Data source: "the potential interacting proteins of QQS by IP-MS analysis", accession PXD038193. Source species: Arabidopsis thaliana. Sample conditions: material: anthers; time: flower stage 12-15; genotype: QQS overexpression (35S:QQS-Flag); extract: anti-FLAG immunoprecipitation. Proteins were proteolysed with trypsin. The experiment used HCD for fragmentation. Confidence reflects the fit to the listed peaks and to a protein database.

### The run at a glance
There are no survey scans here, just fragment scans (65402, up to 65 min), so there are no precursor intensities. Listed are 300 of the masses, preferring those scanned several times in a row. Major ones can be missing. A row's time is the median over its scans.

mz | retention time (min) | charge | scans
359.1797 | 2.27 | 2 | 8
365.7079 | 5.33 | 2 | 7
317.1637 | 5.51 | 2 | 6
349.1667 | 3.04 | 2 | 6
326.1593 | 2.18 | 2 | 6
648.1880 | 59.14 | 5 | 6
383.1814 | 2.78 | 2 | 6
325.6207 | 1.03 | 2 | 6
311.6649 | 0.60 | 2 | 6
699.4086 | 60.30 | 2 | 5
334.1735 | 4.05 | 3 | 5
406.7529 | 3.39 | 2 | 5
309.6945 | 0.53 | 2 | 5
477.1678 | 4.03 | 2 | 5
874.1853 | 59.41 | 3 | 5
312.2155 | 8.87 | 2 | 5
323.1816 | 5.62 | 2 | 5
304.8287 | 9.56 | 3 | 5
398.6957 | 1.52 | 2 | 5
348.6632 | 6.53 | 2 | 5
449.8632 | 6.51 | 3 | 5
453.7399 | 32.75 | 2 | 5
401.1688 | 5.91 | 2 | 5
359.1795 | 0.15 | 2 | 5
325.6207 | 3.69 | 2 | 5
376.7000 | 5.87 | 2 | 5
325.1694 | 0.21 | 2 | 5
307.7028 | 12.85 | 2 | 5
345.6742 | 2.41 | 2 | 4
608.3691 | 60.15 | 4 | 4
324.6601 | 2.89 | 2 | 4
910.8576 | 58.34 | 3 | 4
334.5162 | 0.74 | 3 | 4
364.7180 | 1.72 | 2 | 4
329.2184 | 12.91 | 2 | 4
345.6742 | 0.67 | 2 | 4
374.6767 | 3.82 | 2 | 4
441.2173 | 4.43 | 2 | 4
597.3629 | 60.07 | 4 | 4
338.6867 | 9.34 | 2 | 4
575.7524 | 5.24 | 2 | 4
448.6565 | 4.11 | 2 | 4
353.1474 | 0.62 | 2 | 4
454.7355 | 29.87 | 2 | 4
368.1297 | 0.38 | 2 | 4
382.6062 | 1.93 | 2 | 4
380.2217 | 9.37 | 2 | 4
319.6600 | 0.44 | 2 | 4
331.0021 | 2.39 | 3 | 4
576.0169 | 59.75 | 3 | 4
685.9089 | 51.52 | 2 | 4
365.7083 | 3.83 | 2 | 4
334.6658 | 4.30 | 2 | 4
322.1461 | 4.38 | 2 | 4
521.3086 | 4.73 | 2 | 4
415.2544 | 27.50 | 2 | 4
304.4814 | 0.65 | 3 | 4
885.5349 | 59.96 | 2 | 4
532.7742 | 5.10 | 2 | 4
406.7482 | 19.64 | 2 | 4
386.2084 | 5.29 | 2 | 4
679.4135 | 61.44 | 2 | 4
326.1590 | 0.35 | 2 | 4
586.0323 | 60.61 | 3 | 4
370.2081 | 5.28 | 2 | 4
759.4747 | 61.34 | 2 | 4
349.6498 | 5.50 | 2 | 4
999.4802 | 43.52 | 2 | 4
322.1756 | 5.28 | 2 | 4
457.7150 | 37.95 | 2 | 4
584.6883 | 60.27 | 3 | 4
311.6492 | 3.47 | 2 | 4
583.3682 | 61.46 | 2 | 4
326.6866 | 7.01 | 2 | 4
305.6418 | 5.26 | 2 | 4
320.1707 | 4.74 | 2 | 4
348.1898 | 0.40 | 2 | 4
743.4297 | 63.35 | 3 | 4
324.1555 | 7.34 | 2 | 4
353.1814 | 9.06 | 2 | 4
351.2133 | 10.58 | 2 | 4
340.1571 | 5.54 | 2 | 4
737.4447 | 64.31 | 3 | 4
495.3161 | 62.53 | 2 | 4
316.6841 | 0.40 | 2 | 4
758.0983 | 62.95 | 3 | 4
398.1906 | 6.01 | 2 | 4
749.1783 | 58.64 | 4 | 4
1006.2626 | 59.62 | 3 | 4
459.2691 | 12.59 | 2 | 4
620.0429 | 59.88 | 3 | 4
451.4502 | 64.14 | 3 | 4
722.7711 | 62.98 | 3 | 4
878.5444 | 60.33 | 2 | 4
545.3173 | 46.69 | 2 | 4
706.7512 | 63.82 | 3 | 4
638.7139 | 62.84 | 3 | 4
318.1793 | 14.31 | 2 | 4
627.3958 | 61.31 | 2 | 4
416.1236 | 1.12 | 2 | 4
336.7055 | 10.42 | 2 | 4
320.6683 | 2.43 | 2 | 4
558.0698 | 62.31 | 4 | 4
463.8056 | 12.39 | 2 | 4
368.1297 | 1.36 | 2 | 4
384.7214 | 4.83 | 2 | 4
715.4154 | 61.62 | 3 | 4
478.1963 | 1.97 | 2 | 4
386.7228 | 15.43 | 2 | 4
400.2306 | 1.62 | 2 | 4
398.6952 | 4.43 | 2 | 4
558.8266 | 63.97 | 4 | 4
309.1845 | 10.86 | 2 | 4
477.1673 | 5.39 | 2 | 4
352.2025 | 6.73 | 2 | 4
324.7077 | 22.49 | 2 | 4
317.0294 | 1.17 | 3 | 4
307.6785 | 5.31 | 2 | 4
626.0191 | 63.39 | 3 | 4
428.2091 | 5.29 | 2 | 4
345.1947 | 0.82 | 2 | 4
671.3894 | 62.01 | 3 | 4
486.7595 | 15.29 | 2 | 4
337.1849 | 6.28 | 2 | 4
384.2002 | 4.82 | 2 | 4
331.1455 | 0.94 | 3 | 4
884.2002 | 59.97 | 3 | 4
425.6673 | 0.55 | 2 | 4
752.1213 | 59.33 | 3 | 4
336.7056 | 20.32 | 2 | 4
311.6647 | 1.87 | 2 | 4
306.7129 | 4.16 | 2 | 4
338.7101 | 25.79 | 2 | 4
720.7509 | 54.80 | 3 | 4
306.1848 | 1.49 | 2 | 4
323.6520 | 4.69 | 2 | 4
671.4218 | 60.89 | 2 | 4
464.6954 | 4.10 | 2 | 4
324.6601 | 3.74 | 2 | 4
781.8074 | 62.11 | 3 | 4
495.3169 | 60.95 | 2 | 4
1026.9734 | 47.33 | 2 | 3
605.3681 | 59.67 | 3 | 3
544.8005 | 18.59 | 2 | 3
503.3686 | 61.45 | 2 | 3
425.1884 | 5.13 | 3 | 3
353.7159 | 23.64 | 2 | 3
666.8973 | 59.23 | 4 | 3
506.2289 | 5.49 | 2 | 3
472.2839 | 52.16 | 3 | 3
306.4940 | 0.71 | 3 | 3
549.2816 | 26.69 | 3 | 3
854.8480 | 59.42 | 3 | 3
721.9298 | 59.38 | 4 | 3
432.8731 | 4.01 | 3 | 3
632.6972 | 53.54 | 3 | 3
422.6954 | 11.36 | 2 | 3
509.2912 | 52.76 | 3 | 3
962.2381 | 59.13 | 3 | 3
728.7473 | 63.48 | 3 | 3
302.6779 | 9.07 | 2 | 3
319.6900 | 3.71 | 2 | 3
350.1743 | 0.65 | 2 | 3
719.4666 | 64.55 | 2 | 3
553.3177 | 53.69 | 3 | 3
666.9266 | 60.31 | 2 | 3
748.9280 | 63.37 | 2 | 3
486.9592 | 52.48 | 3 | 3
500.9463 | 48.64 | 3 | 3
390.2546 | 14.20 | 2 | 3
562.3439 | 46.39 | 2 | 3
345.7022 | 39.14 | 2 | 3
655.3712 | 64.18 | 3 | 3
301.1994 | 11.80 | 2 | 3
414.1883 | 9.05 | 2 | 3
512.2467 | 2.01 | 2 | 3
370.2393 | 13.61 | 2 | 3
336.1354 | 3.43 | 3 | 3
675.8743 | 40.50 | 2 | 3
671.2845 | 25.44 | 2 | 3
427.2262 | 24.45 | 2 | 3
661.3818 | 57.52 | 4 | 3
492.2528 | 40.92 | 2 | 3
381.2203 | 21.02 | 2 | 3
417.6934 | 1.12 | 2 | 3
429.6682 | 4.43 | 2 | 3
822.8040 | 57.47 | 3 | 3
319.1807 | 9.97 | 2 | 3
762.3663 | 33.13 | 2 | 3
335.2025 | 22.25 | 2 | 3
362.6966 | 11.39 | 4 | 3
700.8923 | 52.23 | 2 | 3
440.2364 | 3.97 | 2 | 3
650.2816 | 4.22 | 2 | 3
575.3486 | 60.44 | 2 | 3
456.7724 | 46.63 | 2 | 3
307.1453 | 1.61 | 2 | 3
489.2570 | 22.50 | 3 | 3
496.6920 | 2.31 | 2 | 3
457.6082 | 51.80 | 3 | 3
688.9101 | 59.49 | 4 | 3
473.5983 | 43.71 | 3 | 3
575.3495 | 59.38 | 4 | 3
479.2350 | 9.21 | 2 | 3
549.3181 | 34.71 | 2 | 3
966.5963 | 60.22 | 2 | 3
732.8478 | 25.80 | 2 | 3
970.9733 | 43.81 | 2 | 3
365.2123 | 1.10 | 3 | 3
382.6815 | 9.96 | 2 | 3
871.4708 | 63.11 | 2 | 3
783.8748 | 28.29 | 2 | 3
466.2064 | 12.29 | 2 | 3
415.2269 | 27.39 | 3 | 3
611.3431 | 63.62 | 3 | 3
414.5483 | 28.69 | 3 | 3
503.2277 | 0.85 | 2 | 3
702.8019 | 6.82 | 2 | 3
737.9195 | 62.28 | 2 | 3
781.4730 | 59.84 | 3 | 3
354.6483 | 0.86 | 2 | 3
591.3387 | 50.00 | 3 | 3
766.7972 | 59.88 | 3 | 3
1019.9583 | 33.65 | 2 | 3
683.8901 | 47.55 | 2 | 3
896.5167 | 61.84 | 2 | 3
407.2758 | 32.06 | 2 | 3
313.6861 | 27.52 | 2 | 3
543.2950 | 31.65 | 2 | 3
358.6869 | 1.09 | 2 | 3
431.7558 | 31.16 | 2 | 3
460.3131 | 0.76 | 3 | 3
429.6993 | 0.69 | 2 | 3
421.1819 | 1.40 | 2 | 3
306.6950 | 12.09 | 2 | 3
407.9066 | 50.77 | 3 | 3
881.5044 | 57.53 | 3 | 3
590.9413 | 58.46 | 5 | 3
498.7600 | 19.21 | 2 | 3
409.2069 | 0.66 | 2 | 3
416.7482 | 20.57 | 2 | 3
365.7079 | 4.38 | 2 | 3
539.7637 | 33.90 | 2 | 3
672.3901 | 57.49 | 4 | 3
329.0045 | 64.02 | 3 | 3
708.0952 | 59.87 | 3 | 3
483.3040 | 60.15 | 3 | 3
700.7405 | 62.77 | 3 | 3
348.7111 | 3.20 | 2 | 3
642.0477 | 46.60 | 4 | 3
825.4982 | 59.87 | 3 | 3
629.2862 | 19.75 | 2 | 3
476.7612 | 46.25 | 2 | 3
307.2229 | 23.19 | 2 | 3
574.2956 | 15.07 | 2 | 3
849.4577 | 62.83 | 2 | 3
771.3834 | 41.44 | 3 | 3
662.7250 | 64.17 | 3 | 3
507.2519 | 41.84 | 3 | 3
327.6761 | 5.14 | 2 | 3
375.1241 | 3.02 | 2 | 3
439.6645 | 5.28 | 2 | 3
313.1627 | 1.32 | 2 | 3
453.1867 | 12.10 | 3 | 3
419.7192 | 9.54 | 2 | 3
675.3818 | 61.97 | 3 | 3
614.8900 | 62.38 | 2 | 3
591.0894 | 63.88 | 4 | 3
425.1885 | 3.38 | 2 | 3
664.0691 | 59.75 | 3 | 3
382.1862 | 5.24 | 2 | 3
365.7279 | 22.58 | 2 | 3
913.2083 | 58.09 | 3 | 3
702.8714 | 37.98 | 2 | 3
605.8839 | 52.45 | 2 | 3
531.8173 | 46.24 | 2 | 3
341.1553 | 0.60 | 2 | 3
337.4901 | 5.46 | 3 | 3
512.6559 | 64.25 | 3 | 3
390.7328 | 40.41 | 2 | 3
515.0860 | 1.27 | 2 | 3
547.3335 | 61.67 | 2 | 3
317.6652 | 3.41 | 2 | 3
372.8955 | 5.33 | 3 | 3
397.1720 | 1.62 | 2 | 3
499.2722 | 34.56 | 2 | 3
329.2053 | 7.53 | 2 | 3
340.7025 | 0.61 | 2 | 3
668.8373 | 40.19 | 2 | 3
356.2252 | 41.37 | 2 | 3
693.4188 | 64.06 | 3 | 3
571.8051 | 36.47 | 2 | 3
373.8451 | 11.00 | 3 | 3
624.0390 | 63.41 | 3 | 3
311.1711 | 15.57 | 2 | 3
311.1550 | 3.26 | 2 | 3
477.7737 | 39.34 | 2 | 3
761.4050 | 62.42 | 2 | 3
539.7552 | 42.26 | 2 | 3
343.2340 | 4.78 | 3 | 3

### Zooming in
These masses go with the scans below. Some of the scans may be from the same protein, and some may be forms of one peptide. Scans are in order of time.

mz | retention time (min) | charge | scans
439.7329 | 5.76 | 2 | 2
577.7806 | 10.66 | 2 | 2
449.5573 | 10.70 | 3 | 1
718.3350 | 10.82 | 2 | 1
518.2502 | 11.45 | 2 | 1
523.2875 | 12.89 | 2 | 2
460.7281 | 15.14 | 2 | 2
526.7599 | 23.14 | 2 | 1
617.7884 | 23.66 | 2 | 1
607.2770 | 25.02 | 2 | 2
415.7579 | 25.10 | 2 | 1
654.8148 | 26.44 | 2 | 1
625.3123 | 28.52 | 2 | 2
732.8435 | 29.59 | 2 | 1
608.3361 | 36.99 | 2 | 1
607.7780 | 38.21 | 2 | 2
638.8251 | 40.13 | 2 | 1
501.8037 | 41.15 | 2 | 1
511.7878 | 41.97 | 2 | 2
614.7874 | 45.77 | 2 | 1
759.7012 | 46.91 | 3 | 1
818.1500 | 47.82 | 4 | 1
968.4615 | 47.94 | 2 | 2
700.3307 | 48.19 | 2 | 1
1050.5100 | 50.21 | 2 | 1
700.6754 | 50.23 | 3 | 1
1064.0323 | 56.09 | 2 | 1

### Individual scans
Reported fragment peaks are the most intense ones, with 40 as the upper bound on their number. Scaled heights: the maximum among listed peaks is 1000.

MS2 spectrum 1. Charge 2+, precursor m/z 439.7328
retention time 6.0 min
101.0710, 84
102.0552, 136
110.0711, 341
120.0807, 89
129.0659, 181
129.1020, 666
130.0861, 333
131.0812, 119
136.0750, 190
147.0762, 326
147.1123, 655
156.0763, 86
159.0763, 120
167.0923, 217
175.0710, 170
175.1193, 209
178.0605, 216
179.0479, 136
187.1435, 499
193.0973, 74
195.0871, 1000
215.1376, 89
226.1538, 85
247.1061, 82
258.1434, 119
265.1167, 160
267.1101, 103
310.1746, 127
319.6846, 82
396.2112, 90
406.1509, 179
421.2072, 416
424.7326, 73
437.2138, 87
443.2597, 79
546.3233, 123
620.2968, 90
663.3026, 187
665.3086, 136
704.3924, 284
Top hit: SSGTTGLQK (confidence 99%)
Source protein: 4-coumarate--CoA ligase-like 1 (4CLL1, Q9LQ12)
Matched peaks: 147.1123 = y1; 546.3233 = y5; 704.3924 = y7; 396.2112 = y8^2; 175.0710 = b2; 129.1020 = y1-H2O; 130.0861 = y1-NH3; 258.1434 = y2-NH3; 147.0762 = a2; 101.0710 = immonium Q

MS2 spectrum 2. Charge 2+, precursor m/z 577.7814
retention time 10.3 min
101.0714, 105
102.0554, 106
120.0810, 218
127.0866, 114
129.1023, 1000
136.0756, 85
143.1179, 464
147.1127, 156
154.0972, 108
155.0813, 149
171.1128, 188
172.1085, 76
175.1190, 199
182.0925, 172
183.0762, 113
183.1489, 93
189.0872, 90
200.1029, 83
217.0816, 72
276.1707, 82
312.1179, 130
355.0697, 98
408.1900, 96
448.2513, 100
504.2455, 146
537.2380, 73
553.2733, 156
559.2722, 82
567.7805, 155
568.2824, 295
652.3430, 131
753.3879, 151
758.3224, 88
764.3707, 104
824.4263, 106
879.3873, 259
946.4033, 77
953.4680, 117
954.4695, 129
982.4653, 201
Top hit: FKDNLEC[Carbamidomethyl]TK (confidence 99%)
Source protein: Leucine aminopeptidase (LKHA4, Q9FY49)
Matched peaks: 147.1127 = y1; 408.1900 = y3; 537.2380 = y4; 879.3873 = y7; 504.2455 = y8^2; 276.1707 = b2; 129.1023 = y1-H2O; 102.0554 = immonium E; 120.0810 = immonium F

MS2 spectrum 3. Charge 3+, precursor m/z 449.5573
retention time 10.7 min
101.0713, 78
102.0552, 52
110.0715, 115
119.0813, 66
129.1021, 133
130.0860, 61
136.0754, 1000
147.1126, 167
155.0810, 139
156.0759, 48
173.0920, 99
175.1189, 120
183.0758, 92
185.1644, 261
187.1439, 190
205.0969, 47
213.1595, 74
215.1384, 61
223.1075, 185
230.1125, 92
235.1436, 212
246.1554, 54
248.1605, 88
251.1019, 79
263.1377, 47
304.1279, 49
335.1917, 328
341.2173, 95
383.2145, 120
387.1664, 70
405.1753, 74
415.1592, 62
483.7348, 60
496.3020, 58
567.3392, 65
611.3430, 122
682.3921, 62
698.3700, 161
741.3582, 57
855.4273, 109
Top hit: VYTQC[Carbamidomethyl]QAIHAR (confidence 99%)
Source protein: Leucine aminopeptidase (LKHA4, Q9FY49)
Matched peaks: 175.1189 = y1; 246.1554 = y2; 383.2145 = y3; 496.3020 = y4; 567.3392 = y5; 855.4273 = y7; 263.1377 = b2; 483.7348 = y8-NH3^2; 235.1436 = a2; 101.0713 = immonium Q; 110.0715 = immonium H; 136.0754 = immonium Y

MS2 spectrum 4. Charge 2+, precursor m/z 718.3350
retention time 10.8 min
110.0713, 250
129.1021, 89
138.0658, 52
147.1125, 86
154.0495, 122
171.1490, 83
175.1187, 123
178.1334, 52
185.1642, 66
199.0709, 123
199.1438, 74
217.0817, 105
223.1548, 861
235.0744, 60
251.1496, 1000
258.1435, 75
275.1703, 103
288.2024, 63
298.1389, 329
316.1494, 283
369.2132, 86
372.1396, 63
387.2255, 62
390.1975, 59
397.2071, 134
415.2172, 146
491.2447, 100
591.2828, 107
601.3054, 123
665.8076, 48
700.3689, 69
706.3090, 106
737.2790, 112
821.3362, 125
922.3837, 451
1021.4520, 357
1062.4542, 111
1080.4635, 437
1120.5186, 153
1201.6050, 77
Top hit: ESVVVTDDSNSQR (confidence 99%)
Source protein: Exocyst complex component EXO70C2 (EXO70C2, Q9FFX6)
Matched peaks: 175.1187 = y1; 591.2828 = y5; 706.3090 = y6; 821.3362 = y7; 922.3837 = y8; 1021.4520 = y9; 1120.5186 = y10; 217.0817 = b2; 316.1494 = b3; 415.2172 = b4; 199.0709 = b2-H2O; 298.1389 = b3-H2O; 397.2071 = b4-H2O; 387.2255 = a4

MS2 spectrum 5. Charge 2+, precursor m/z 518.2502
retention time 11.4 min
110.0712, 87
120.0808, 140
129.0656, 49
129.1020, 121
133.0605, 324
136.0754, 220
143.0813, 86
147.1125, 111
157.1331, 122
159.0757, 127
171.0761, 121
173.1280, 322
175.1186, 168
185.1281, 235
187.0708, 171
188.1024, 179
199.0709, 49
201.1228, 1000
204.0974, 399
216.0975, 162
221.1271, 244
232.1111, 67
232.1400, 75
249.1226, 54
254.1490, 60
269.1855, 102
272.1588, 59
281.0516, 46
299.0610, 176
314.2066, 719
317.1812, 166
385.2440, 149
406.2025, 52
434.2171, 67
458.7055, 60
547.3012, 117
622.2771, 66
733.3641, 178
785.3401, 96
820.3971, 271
Top hit: NTSGELC[Carbamidomethyl]VR (confidence 99%)
Source protein: 4-coumarate--CoA ligase-like 1 (4CLL1, Q9LQ12)
Matched peaks: 175.1186 = y1; 434.2171 = y3; 547.3012 = y4; 733.3641 = y6; 820.3971 = y7; 216.0975 = b2; 199.0709 = b2-NH3; 188.1024 = a2

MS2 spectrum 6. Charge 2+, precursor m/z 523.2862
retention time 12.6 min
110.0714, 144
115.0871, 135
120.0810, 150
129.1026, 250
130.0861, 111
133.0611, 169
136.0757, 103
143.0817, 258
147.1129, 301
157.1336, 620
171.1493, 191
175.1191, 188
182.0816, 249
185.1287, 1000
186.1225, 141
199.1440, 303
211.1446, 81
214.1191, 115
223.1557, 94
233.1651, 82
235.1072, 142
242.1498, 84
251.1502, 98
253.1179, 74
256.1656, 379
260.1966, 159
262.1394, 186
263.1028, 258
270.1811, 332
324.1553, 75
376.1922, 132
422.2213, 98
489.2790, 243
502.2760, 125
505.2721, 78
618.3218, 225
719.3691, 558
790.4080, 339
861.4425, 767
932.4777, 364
Top hit: IAAATEINSR (confidence 99%)
Source protein: Fumarate hydratase 1, mitochondrial (FUM1, P93033)
Matched peaks: 175.1191 = y1; 376.1922 = y3; 489.2790 = y4; 618.3218 = y5; 719.3691 = y6; 790.4080 = y7; 861.4425 = y8; 932.4777 = y9; 185.1287 = b2; 256.1656 = b3; 422.2213 = y8-H2O^2; 157.1336 = a2; 115.0871 = int(AA-CO); 143.0817 = int(AA); 214.1191 = int(AAA)

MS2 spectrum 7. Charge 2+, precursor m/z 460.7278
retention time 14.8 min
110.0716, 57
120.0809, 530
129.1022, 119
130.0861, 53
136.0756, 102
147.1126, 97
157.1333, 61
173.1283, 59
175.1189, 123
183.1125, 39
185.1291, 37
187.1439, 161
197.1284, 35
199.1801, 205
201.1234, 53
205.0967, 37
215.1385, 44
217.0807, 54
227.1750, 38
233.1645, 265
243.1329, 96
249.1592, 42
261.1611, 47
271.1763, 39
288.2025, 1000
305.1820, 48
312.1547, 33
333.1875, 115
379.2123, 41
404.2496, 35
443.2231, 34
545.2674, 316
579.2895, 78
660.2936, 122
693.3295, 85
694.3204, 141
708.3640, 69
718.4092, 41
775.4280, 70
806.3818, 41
Top hit: FIDPDTGR (confidence 98%)
Source protein: 4-coumarate--CoA ligase-like 1 (4CLL1, Q9LQ12)
Matched peaks: 175.1189 = y1; 333.1875 = y3; 545.2674 = y5; 660.2936 = y6; 261.1611 = b2; 233.1645 = a2; 120.0809 = immonium F

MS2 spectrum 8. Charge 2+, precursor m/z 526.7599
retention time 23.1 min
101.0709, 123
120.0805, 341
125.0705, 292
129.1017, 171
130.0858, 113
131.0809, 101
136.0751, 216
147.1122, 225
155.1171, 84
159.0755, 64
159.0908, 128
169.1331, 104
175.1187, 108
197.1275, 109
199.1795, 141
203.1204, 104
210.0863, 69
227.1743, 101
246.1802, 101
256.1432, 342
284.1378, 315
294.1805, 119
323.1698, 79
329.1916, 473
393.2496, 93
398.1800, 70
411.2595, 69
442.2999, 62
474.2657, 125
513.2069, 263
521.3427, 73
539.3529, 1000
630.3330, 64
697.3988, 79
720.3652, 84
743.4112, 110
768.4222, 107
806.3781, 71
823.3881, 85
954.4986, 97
Top hit: FGQYLDPGR (confidence 90%)
Source protein: Exocyst complex component EXO70C2 (EXO70C2, Q9FFX6)
Matched peaks: 175.1187 = y1; 329.1916 = y3; 720.3652 = y6; 101.0709 = immonium Q; 120.0805 = immonium F; 136.0751 = immonium Y

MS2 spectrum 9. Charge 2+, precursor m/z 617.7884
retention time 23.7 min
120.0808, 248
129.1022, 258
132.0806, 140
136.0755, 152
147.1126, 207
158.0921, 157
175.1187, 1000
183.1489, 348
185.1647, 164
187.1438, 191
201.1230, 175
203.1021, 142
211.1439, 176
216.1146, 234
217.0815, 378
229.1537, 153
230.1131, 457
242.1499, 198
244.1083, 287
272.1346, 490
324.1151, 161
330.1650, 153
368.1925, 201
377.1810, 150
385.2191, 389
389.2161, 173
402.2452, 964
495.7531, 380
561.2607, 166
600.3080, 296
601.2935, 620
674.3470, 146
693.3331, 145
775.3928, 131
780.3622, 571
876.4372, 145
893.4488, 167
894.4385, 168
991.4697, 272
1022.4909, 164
Top hit: EDPLSQENFR (confidence 98%)
Source protein: Protein MAEA homolog (MAEA, Q9M2V9)
Matched peaks: 175.1187 = y1; 693.3331 = y5; 780.3622 = y6; 893.4488 = y7; 495.7531 = y8^2; 158.0921 = y1-NH3; 324.1151 = b3-H2O; 217.0815 = a2; 120.0808 = immonium F
Likely interfering peptide: GWDTTIEEQR (2+, m/z 617.79): 244.1083 = b2; 561.2607 = y4; 674.3470 = y5; 775.3928 = y6; 876.4372 = y7; 991.4697 = y8

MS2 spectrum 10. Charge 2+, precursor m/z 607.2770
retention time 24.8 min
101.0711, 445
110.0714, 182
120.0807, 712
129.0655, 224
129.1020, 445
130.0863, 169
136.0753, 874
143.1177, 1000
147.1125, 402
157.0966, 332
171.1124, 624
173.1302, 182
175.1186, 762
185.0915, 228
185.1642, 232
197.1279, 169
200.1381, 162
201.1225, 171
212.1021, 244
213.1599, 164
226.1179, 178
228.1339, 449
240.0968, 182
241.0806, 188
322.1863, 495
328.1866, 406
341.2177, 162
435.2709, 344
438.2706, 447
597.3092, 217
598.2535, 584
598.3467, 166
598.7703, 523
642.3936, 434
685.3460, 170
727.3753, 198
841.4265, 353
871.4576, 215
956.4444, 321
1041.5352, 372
Top hit: QEDNEYIFR (confidence 99%)
Source protein: 4-coumarate--CoA ligase-like 1 (4CLL1, Q9LQ12)
Matched peaks: 175.1186 = y1; 322.1863 = y2; 435.2709 = y3; 727.3753 = y5; 841.4265 = y6; 956.4444 = y7; 240.0968 = b2-H2O; 241.0806 = b2-NH3; 101.0711 = a1; 120.0807 = immonium F; 136.0753 = immonium Y

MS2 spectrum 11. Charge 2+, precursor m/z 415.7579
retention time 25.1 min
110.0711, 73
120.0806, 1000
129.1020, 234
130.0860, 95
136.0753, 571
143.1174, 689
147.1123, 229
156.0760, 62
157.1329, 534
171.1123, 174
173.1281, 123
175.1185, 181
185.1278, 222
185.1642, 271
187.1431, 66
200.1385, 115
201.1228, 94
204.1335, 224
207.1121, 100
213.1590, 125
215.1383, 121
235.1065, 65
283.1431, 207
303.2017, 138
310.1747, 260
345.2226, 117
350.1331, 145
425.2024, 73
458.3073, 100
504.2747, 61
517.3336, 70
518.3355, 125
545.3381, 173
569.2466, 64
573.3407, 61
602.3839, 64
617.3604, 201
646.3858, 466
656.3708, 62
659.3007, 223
Top hit: ALTSLGLR (confidence 90%)
Source protein: 4-coumarate--CoA ligase-like 1 (4CLL1, Q9LQ12)
Matched peaks: 175.1185 = y1; 345.2226 = y3; 458.3073 = y4; 545.3381 = y5; 646.3858 = y6; 185.1278 = b2; 157.1329 = a2

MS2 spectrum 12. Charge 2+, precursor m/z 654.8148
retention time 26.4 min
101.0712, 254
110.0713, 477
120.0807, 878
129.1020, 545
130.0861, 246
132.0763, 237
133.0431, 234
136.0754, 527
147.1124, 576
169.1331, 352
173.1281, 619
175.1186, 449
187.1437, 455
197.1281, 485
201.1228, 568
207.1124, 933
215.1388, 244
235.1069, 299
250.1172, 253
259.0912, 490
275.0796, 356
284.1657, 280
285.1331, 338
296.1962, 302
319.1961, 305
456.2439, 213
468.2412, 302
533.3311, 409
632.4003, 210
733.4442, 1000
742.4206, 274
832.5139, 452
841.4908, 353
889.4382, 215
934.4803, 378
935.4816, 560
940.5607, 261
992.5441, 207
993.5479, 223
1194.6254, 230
Top hit: SFNATFDEIHK (confidence 90%)
Source protein: Exocyst complex component EXO70C2 (EXO70C2, Q9FFX6)
Matched peaks: 147.1124 = y1; 889.4382 = y7; 235.1069 = b2; 129.1020 = y1-H2O; 130.0861 = y1-NH3; 207.1124 = a2; 110.0713 = immonium H; 120.0807 = immonium F

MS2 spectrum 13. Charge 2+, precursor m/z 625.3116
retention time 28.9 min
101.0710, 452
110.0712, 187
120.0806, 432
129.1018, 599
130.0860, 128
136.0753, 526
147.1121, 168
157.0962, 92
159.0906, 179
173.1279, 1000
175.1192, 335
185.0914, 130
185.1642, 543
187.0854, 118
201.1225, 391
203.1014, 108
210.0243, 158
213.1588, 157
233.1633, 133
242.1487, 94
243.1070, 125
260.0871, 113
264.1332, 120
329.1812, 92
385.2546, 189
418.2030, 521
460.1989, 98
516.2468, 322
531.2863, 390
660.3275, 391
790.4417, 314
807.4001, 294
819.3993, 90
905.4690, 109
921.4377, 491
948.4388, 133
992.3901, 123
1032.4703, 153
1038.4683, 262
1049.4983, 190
Top hit: SLQNFEIGGER (confidence 99%)
Source protein: Fumarate hydratase 1, mitochondrial (FUM1, P93033)
Matched peaks: 175.1192 = y1; 418.2030 = y4; 531.2863 = y5; 660.3275 = y6; 807.4001 = y7; 921.4377 = y8; 1049.4983 = y9; 201.1225 = b2; 329.1812 = b3; 1032.4703 = y9-NH3; 516.2468 = y9-H2O^2; 173.1279 = a2; 242.1487 = int(LQ); 243.1070 = int(QN); 101.0710 = immonium Q; 120.0806 = immonium F

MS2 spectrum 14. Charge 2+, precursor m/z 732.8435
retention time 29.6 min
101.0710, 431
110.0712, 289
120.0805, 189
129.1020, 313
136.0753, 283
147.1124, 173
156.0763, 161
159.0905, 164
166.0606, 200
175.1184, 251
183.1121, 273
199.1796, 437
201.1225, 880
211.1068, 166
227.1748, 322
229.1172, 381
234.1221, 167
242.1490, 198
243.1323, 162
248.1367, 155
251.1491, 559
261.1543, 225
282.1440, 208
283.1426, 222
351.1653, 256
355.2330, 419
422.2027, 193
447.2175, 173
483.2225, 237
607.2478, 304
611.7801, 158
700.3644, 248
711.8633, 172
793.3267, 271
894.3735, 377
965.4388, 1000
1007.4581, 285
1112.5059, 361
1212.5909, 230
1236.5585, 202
Top hit: EVASALTWC[Carbamidomethyl]ADNK (confidence 99%)
Source protein: Protein MAEA homolog (MAEA, Q9M2V9)
Matched peaks: 147.1124 = y1; 261.1543 = y2; 447.2175 = y4; 607.2478 = y5; 793.3267 = y6; 894.3735 = y7; 1007.4581 = y8; 1236.5585 = y11; 229.1172 = b2; 129.1020 = y1-H2O; 211.1068 = b2-H2O; 282.1440 = b3-H2O; 201.1225 = a2; 159.0905 = immonium W

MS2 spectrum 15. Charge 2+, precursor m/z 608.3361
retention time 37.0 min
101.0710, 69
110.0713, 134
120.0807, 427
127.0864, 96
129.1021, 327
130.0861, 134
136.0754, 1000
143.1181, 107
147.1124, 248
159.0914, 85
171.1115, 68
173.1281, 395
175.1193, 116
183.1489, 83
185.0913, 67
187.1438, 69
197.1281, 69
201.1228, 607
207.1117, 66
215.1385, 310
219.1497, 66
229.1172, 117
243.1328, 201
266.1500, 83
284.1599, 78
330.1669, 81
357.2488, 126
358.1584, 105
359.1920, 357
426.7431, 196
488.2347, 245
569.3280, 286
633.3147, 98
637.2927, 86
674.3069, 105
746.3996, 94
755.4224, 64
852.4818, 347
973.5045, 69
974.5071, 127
Top hit: SLYPSVPIPDK (confidence 99%)
Source protein: 4-coumarate--CoA ligase-like 1 (4CLL1, Q9LQ12)
Matched peaks: 147.1124 = y1; 359.1920 = y3; 569.3280 = y5; 755.4224 = y7; 852.4818 = y8; 426.7431 = y8^2; 201.1228 = b2; 129.1021 = y1-H2O; 130.0861 = y1-NH3; 173.1281 = a2; 185.0913 = int(PS); 197.1281 = int(VP); 266.1500 = int(PSV-H2O); 284.1599 = int(PSV); 136.0754 = immonium Y
Likely interfering peptide: LEDILLETDR (2+, m/z 608.83): 175.1193 = y1; 243.1328 = b2; 358.1584 = b3; 633.3147 = y5; 746.3996 = y6; 974.5071 = y8

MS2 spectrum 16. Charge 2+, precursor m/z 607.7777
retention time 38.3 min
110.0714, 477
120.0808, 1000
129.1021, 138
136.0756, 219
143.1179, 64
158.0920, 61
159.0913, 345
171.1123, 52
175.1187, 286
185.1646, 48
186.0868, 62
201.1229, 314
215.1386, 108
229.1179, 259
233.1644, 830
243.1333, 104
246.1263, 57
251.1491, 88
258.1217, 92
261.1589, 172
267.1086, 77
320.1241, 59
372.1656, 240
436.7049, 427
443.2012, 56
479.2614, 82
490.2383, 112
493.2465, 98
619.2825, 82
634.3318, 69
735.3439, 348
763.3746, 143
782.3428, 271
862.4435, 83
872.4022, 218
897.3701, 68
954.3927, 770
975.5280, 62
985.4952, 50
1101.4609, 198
Top hit: LFGDYEWER (confidence 99%)
Source protein: Leucine aminopeptidase (LKHA4, Q9FY49)
Matched peaks: 175.1187 = y1; 490.2383 = y3; 619.2825 = y4; 782.3428 = y5; 897.3701 = y6; 954.3927 = y7; 1101.4609 = y8; 261.1589 = b2; 158.0920 = y1-NH3; 233.1644 = a2; 320.1241 = int(FGD); 120.0808 = immonium F; 136.0756 = immonium Y; 159.0913 = immonium W

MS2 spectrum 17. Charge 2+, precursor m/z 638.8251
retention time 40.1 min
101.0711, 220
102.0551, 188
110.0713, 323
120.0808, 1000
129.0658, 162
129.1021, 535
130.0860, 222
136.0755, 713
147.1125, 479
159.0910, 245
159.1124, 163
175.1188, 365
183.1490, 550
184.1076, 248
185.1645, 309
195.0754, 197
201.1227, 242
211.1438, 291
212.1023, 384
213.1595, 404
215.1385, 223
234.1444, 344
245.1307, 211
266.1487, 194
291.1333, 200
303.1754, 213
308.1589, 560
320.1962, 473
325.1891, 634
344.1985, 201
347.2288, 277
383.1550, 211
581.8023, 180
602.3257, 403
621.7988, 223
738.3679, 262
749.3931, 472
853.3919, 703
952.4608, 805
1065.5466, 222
Top hit: NPIVDEFDLSK (confidence 99%)
Source protein: 4-coumarate--CoA ligase-like 1 (4CLL1, Q9LQ12)
Matched peaks: 147.1125 = y1; 234.1444 = y2; 347.2288 = y3; 738.3679 = y6; 853.3919 = y7; 952.4608 = y8; 1065.5466 = y9; 581.8023 = y10^2; 212.1023 = b2; 325.1891 = b3; 129.1021 = y1-H2O; 130.0860 = y1-NH3; 195.0754 = b2-NH3; 308.1589 = b3-NH3; 184.1076 = a2; 183.1490 = int(PI-CO); 185.1645 = int(IV-CO); 201.1227 = int(LS); 211.1438 = int(PI); 213.1595 = int(IV); 102.0551 = immonium E; 120.0808 = immonium F

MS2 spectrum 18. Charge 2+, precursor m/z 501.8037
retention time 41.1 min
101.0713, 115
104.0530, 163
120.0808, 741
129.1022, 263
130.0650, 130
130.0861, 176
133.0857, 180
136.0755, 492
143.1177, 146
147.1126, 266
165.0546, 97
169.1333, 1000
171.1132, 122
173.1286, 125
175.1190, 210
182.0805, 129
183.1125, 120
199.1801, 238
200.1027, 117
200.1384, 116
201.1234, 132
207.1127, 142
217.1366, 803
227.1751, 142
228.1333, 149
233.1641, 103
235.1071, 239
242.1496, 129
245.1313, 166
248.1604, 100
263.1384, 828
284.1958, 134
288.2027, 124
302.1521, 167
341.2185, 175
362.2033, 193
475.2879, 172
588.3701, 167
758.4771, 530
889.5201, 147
Top hit: LMGLLLNTK (confidence 99%)
Source protein: Exocyst complex component EXO70C2 (EXO70C2, Q9FFX6)
Matched peaks: 147.1126 = y1; 248.1604 = y2; 362.2033 = y3; 475.2879 = y4; 588.3701 = y5; 758.4771 = y7; 889.5201 = y8; 245.1313 = b2; 302.1521 = b3; 129.1022 = y1-H2O; 130.0861 = y1-NH3; 217.1366 = a2; 284.1958 = int(GLL); 341.2185 = int(LLN); 104.0530 = immonium M

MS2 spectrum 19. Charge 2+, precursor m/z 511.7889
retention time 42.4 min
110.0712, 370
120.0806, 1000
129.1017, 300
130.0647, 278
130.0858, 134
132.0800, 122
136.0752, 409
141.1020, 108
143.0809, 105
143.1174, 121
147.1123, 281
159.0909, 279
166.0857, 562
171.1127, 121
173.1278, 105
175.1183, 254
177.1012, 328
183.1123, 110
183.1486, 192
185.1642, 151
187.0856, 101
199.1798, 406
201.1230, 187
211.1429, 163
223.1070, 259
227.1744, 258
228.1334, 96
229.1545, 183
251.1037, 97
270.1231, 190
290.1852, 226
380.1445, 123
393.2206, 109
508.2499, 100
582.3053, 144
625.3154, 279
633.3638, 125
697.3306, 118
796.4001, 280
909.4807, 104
Top hit: ILVDYMLR (confidence 99%)
Source protein: Protein MAEA homolog (MAEA, Q9M2V9)
Matched peaks: 175.1183 = y1; 582.3053 = y4; 697.3306 = y5; 796.4001 = y6; 909.4807 = y7; 227.1744 = b2; 199.1798 = a2; 136.0752 = immonium Y

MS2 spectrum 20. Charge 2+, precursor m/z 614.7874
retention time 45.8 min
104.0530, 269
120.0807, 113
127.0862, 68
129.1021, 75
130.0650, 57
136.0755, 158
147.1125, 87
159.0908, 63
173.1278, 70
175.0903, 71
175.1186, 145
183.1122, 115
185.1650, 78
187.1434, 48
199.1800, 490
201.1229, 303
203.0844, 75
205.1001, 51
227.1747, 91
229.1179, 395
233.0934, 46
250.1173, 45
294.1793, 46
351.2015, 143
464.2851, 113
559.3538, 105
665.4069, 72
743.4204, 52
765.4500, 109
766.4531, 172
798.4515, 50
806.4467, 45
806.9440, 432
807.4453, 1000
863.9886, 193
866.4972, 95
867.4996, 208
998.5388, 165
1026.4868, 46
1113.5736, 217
Top hit: AMAFLEDEFR (confidence 60%)
Source protein: Exocyst complex component EXO70C2 (EXO70C2, Q9FFX6), if the peptide is right
Matched peaks: 175.1186 = y1; 1026.4868 = y8; 203.0844 = b2; 175.0903 = a2; 104.0530 = immonium M; 120.0807 = immonium F
Likely interfering peptide: IDMTTTVLGFK (2+, m/z 613.33): 147.1125 = y1; 229.1179 = b2; 294.1793 = y2; 351.2015 = y3; 464.2851 = y4; 765.4500 = y7; 866.4972 = y8

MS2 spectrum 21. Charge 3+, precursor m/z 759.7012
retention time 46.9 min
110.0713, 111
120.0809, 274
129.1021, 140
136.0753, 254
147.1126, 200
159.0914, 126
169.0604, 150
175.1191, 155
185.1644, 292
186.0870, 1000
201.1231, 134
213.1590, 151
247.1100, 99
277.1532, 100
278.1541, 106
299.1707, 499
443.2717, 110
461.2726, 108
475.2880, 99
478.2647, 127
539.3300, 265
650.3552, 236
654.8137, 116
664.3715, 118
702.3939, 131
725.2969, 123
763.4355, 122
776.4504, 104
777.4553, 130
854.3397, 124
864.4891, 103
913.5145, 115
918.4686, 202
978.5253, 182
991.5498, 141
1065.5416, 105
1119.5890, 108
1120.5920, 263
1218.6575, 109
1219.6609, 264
Top hit: AAHDAC[Carbamidomethyl]VETSGSLNTIATSLMK (confidence 90%)
Source protein: Fumarate hydratase 1, mitochondrial (FUM1, P93033) (or a close relative)
Matched peaks: 147.1126 = y1; 278.1541 = y2; 478.2647 = y4; 650.3552 = y6; 763.4355 = y7; 864.4891 = y8; 978.5253 = y9; 725.2969 = b7; 854.3397 = b8; 129.1021 = y1-H2O; 1218.6575 = y12-NH3; 110.0713 = immonium H

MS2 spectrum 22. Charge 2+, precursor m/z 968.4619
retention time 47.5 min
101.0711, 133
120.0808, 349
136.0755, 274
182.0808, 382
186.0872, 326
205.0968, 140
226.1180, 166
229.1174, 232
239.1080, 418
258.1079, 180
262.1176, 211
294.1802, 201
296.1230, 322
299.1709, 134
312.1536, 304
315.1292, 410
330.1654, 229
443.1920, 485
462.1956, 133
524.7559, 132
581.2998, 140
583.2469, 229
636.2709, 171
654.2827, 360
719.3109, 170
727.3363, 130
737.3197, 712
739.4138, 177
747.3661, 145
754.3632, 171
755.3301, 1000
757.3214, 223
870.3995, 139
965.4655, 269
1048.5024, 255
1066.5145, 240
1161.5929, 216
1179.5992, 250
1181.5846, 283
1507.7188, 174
Top hit: THTQDATPLTLGQEFGGY (confidence 99%)
Source protein: Fumarate hydratase 1, mitochondrial (FUM1, P93033) (or a close relative)
Matched peaks: 182.0808 = y1; 296.1230 = y3; 443.1920 = y4; 757.3214 = y7; 870.3995 = y8; 1181.5846 = y11; 583.2469 = b5; 654.2827 = b6; 755.3301 = b7; 965.4655 = b9; 1066.5145 = b10; 1179.5992 = b11; 747.3661 = b14^2; 636.2709 = b6-H2O; 737.3197 = b7-H2O; 1048.5024 = b10-H2O; 524.7559 = b10-H2O^2; 1161.5929 = b11-H2O; 581.2998 = b11-H2O^2; 727.3363 = a7; 186.0872 = int(GQ); 205.0968 = int(FG); 258.1079 = int(QE); 262.1176 = int(FGG); 299.1709 = int(LGQ); 315.1292 = int(QDA); 462.1956 = int(GQEF); 101.0711 = immonium Q; 120.0808 = immonium F; 136.0755 = immonium Y

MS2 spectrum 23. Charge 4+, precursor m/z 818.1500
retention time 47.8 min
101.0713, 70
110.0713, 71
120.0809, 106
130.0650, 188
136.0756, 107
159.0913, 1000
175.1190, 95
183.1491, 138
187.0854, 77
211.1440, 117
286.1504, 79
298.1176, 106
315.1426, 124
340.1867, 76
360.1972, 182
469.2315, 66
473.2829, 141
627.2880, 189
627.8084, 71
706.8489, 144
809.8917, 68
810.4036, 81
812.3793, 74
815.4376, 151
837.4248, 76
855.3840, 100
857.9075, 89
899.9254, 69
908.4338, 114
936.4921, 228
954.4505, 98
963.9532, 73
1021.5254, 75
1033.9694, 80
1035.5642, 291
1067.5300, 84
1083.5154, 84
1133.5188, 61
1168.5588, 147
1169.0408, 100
Top hit: LNDHFPLVVWQTGSGTQSNM[Carbamidomethyl]NANEVIANR (confidence 35%)
Source protein: Fumarate hydratase 1, mitochondrial (FUM1, P93033) (or a close relative), if the peptide is right
Matched peaks: 175.1190 = y1; 360.1972 = y3; 473.2829 = y4; 815.4376 = y7; 627.2880 = b5; 837.4248 = b7; 936.4921 = b8; 1035.5642 = b9; 183.1491 = int(PL-CO); 211.1440 = int(PL); 315.1426 = int(WQ); 101.0713 = immonium Q; 110.0713 = immonium H; 120.0809 = immonium F; 159.0913 = immonium W

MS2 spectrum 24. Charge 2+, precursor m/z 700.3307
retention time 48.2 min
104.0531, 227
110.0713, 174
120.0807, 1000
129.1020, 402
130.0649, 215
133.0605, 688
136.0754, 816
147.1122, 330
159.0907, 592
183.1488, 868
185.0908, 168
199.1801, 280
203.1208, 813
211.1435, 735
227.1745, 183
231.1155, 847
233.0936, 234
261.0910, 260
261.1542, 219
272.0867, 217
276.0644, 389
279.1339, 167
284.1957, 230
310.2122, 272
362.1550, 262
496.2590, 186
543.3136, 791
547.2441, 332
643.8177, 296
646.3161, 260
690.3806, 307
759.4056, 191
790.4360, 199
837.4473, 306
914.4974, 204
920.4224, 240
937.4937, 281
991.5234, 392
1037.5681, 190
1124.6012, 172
Top hit: DC[Carbamidomethyl]SSLFFPGELK (confidence 99%)
Source protein: Exocyst complex component EXO70C2 (EXO70C2, Q9FFX6)
Matched peaks: 147.1122 = y1; 543.3136 = y5; 690.3806 = y6; 837.4473 = y7; 1037.5681 = y9; 1124.6012 = y10; 276.0644 = b2; 129.1020 = y1-H2O; 120.0807 = immonium F

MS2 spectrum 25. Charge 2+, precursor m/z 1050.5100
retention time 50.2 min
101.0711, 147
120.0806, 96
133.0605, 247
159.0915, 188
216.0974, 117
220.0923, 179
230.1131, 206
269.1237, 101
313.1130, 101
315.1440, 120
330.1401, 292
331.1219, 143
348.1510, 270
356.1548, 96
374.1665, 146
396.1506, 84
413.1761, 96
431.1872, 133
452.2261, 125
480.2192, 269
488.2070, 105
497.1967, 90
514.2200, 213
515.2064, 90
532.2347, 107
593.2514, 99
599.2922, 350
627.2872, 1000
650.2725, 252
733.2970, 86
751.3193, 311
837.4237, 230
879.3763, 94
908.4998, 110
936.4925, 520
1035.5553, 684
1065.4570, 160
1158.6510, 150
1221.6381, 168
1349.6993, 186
Top hit: LNDHFPLVVWQTGSGTQSN (confidence 99%)
Source protein: Fumarate hydratase 1, mitochondrial (FUM1, P93033) (or a close relative)
Matched peaks: 133.0605 = y1; 220.0923 = y2; 348.1510 = y3; 593.2514 = y6; 650.2725 = y7; 751.3193 = y8; 879.3763 = y9; 1065.4570 = y10; 480.2192 = b4; 627.2872 = b5; 837.4237 = b7; 936.4925 = b8; 1035.5553 = b9; 1221.6381 = b10; 1349.6993 = b11; 330.1401 = y3-H2O; 331.1219 = y3-NH3; 431.1872 = y4-H2O; 488.2070 = y5-H2O; 452.2261 = a4; 599.2922 = a5; 908.4998 = a8; 216.0974 = int(QS); 230.1131 = int(QT); 315.1440 = int(WQ); 374.1665 = int(QTGS); 101.0711 = immonium Q; 120.0806 = immonium F; 159.0915 = immonium W

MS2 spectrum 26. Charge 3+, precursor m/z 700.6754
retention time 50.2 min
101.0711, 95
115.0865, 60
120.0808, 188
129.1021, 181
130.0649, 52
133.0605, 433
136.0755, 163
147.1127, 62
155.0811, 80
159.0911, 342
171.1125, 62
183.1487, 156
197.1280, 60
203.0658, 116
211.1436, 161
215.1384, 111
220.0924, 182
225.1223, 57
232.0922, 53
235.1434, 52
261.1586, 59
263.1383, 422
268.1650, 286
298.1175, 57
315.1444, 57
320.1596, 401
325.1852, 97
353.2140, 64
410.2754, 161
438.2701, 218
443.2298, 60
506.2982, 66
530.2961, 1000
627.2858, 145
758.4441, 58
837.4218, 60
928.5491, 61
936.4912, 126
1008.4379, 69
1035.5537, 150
The same neutral mass as scan 25, at another charge and at about the same time. Shared peaks include scan 25's b5, b7, b8, b9, y1 and y2.
Top hit: LNDHFPLVVWQTGSGTQSN (confidence 90%)
Source protein: Fumarate hydratase 1, mitochondrial (FUM1, P93033) (or a close relative)
Matched peaks: 133.0605 = y1; 220.0924 = y2; 627.2858 = b5; 837.4218 = b7; 936.4912 = b8; 1035.5537 = b9; 203.0658 = y2-NH3; 101.0711 = immonium Q; 120.0808 = immonium F; 159.0911 = immonium W

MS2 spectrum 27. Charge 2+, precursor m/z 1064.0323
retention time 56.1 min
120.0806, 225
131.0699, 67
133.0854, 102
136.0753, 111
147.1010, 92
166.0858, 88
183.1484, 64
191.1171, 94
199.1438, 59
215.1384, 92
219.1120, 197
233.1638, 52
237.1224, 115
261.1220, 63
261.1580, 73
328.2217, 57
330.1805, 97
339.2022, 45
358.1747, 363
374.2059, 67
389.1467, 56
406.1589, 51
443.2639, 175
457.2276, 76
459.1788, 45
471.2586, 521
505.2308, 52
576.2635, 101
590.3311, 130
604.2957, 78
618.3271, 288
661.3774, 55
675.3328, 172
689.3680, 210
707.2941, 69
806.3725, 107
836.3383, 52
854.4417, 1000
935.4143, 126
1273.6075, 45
Top hit: VVEEFAMEQPIPPYLFAF (confidence 99%)
Source protein: Leucine aminopeptidase (LKHA4, Q9FY49)
Matched peaks: 166.0858 = y1; 237.1224 = y2; 854.4417 = y7; 199.1438 = b2; 457.2276 = b4; 604.2957 = b5; 675.3328 = b6; 806.3725 = b7; 935.4143 = b8; 1273.6075 = b11; 219.1120 = y2-H2O; 339.2022 = int(QPI); 358.1747 = int(PPY); 374.2059 = int(PYL); 389.1467 = int(MEQ); 406.1589 = int(EEF); 471.2586 = int(IPPY); 505.2308 = int(VEEF); 618.3271 = int(PPYLF); 689.3680 = int(PPYLFA); 120.0806 = immonium F; 136.0753 = immonium Y

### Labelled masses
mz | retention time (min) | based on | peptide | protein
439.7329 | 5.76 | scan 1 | SSGTTGLQK | 4CLL1
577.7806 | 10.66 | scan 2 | FKDNLEC[Carbamidomethyl]TK | LKHA4
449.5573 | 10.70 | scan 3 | VYTQC[Carbamidomethyl]QAIHAR | LKHA4
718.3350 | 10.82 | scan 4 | ESVVVTDDSNSQR | EXO70C2
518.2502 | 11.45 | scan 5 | NTSGELC[Carbamidomethyl]VR | 4CLL1
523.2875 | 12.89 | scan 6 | IAAATEINSR | FUM1
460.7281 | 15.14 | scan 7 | FIDPDTGR | 4CLL1
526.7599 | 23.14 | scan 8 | FGQYLDPGR | EXO70C2
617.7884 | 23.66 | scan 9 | EDPLSQENFR | MAEA
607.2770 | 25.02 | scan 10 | QEDNEYIFR | 4CLL1
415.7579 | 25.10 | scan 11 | ALTSLGLR | 4CLL1
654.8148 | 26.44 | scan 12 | SFNATFDEIHK | EXO70C2
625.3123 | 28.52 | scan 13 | SLQNFEIGGER | FUM1
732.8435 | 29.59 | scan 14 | EVASALTWC[Carbamidomethyl]ADNK | MAEA
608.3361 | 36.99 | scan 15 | SLYPSVPIPDK | 4CLL1
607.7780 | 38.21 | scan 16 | LFGDYEWER | LKHA4
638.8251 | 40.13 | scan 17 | NPIVDEFDLSK | 4CLL1
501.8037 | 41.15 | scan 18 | LMGLLLNTK | EXO70C2
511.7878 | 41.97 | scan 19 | ILVDYMLR | MAEA
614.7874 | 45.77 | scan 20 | AMAFLEDEFR (uncertain) | EXO70C2, if the peptide is right
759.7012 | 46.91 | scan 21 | AAHDAC[Carbamidomethyl]VETSGSLNTIATSLMK | FUM1 (or a close relative)
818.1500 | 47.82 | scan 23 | LNDHFPLVVWQTGSGTQSNM[Carbamidomethyl]NANEVIANR (only a guess) | FUM1 (or a close relative), if the peptide is right
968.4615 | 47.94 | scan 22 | THTQDATPLTLGQEFGGY | FUM1 (or a close relative)
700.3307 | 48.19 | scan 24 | DC[Carbamidomethyl]SSLFFPGELK | EXO70C2
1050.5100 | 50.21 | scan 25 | LNDHFPLVVWQTGSGTQSN | FUM1 (or a close relative)
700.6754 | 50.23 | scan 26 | LNDHFPLVVWQTGSGTQSN | FUM1 (or a close relative)
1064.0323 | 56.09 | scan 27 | VVEEFAMEQPIPPYLFAF | LKHA4

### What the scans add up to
- Scans 1, 5, 7, 10, 11, 15 and 17: 7 peptides of 4-coumarate--CoA ligase-like 1 (4CLL1, Q9LQ12). These scans cover residues 6-25, 69-76, 189-197, 289-299, 371-378 and 383-391 of its 542 residues.
- Scans 2, 3, 16 and 27: 4 peptides of Leucine aminopeptidase (LKHA4, Q9FY49). These scans cover residues 125-135, 198-215, 261-269 and 370-378 of its 616 residues.
- Scans 4, 8, 12, 18 and 24: 5 peptides of Exocyst complex component EXO70C2 (EXO70C2, Q9FFX6). These scans cover residues 160-168, 207-219, 331-342, 605-615 and 650-658 of its 695 residues. Scan 20 may belong here too.
- Scans 6, 13, 21, 22, 25 and 26: 5 peptides of Fumarate hydratase 1, mitochondrial (FUM1, P93033). These scans cover residues 57-67, 114-132, 178-187, 215-232 and 297-318 of its 492 residues. 3 of the peptides could also come from a close relative. Scan 23 may belong here too.
- Scans 9, 14 and 19: 3 peptides of Protein MAEA homolog (MAEA, Q9M2V9). These scans cover residues 148-155, 194-206 and 333-342 of its 418 residues.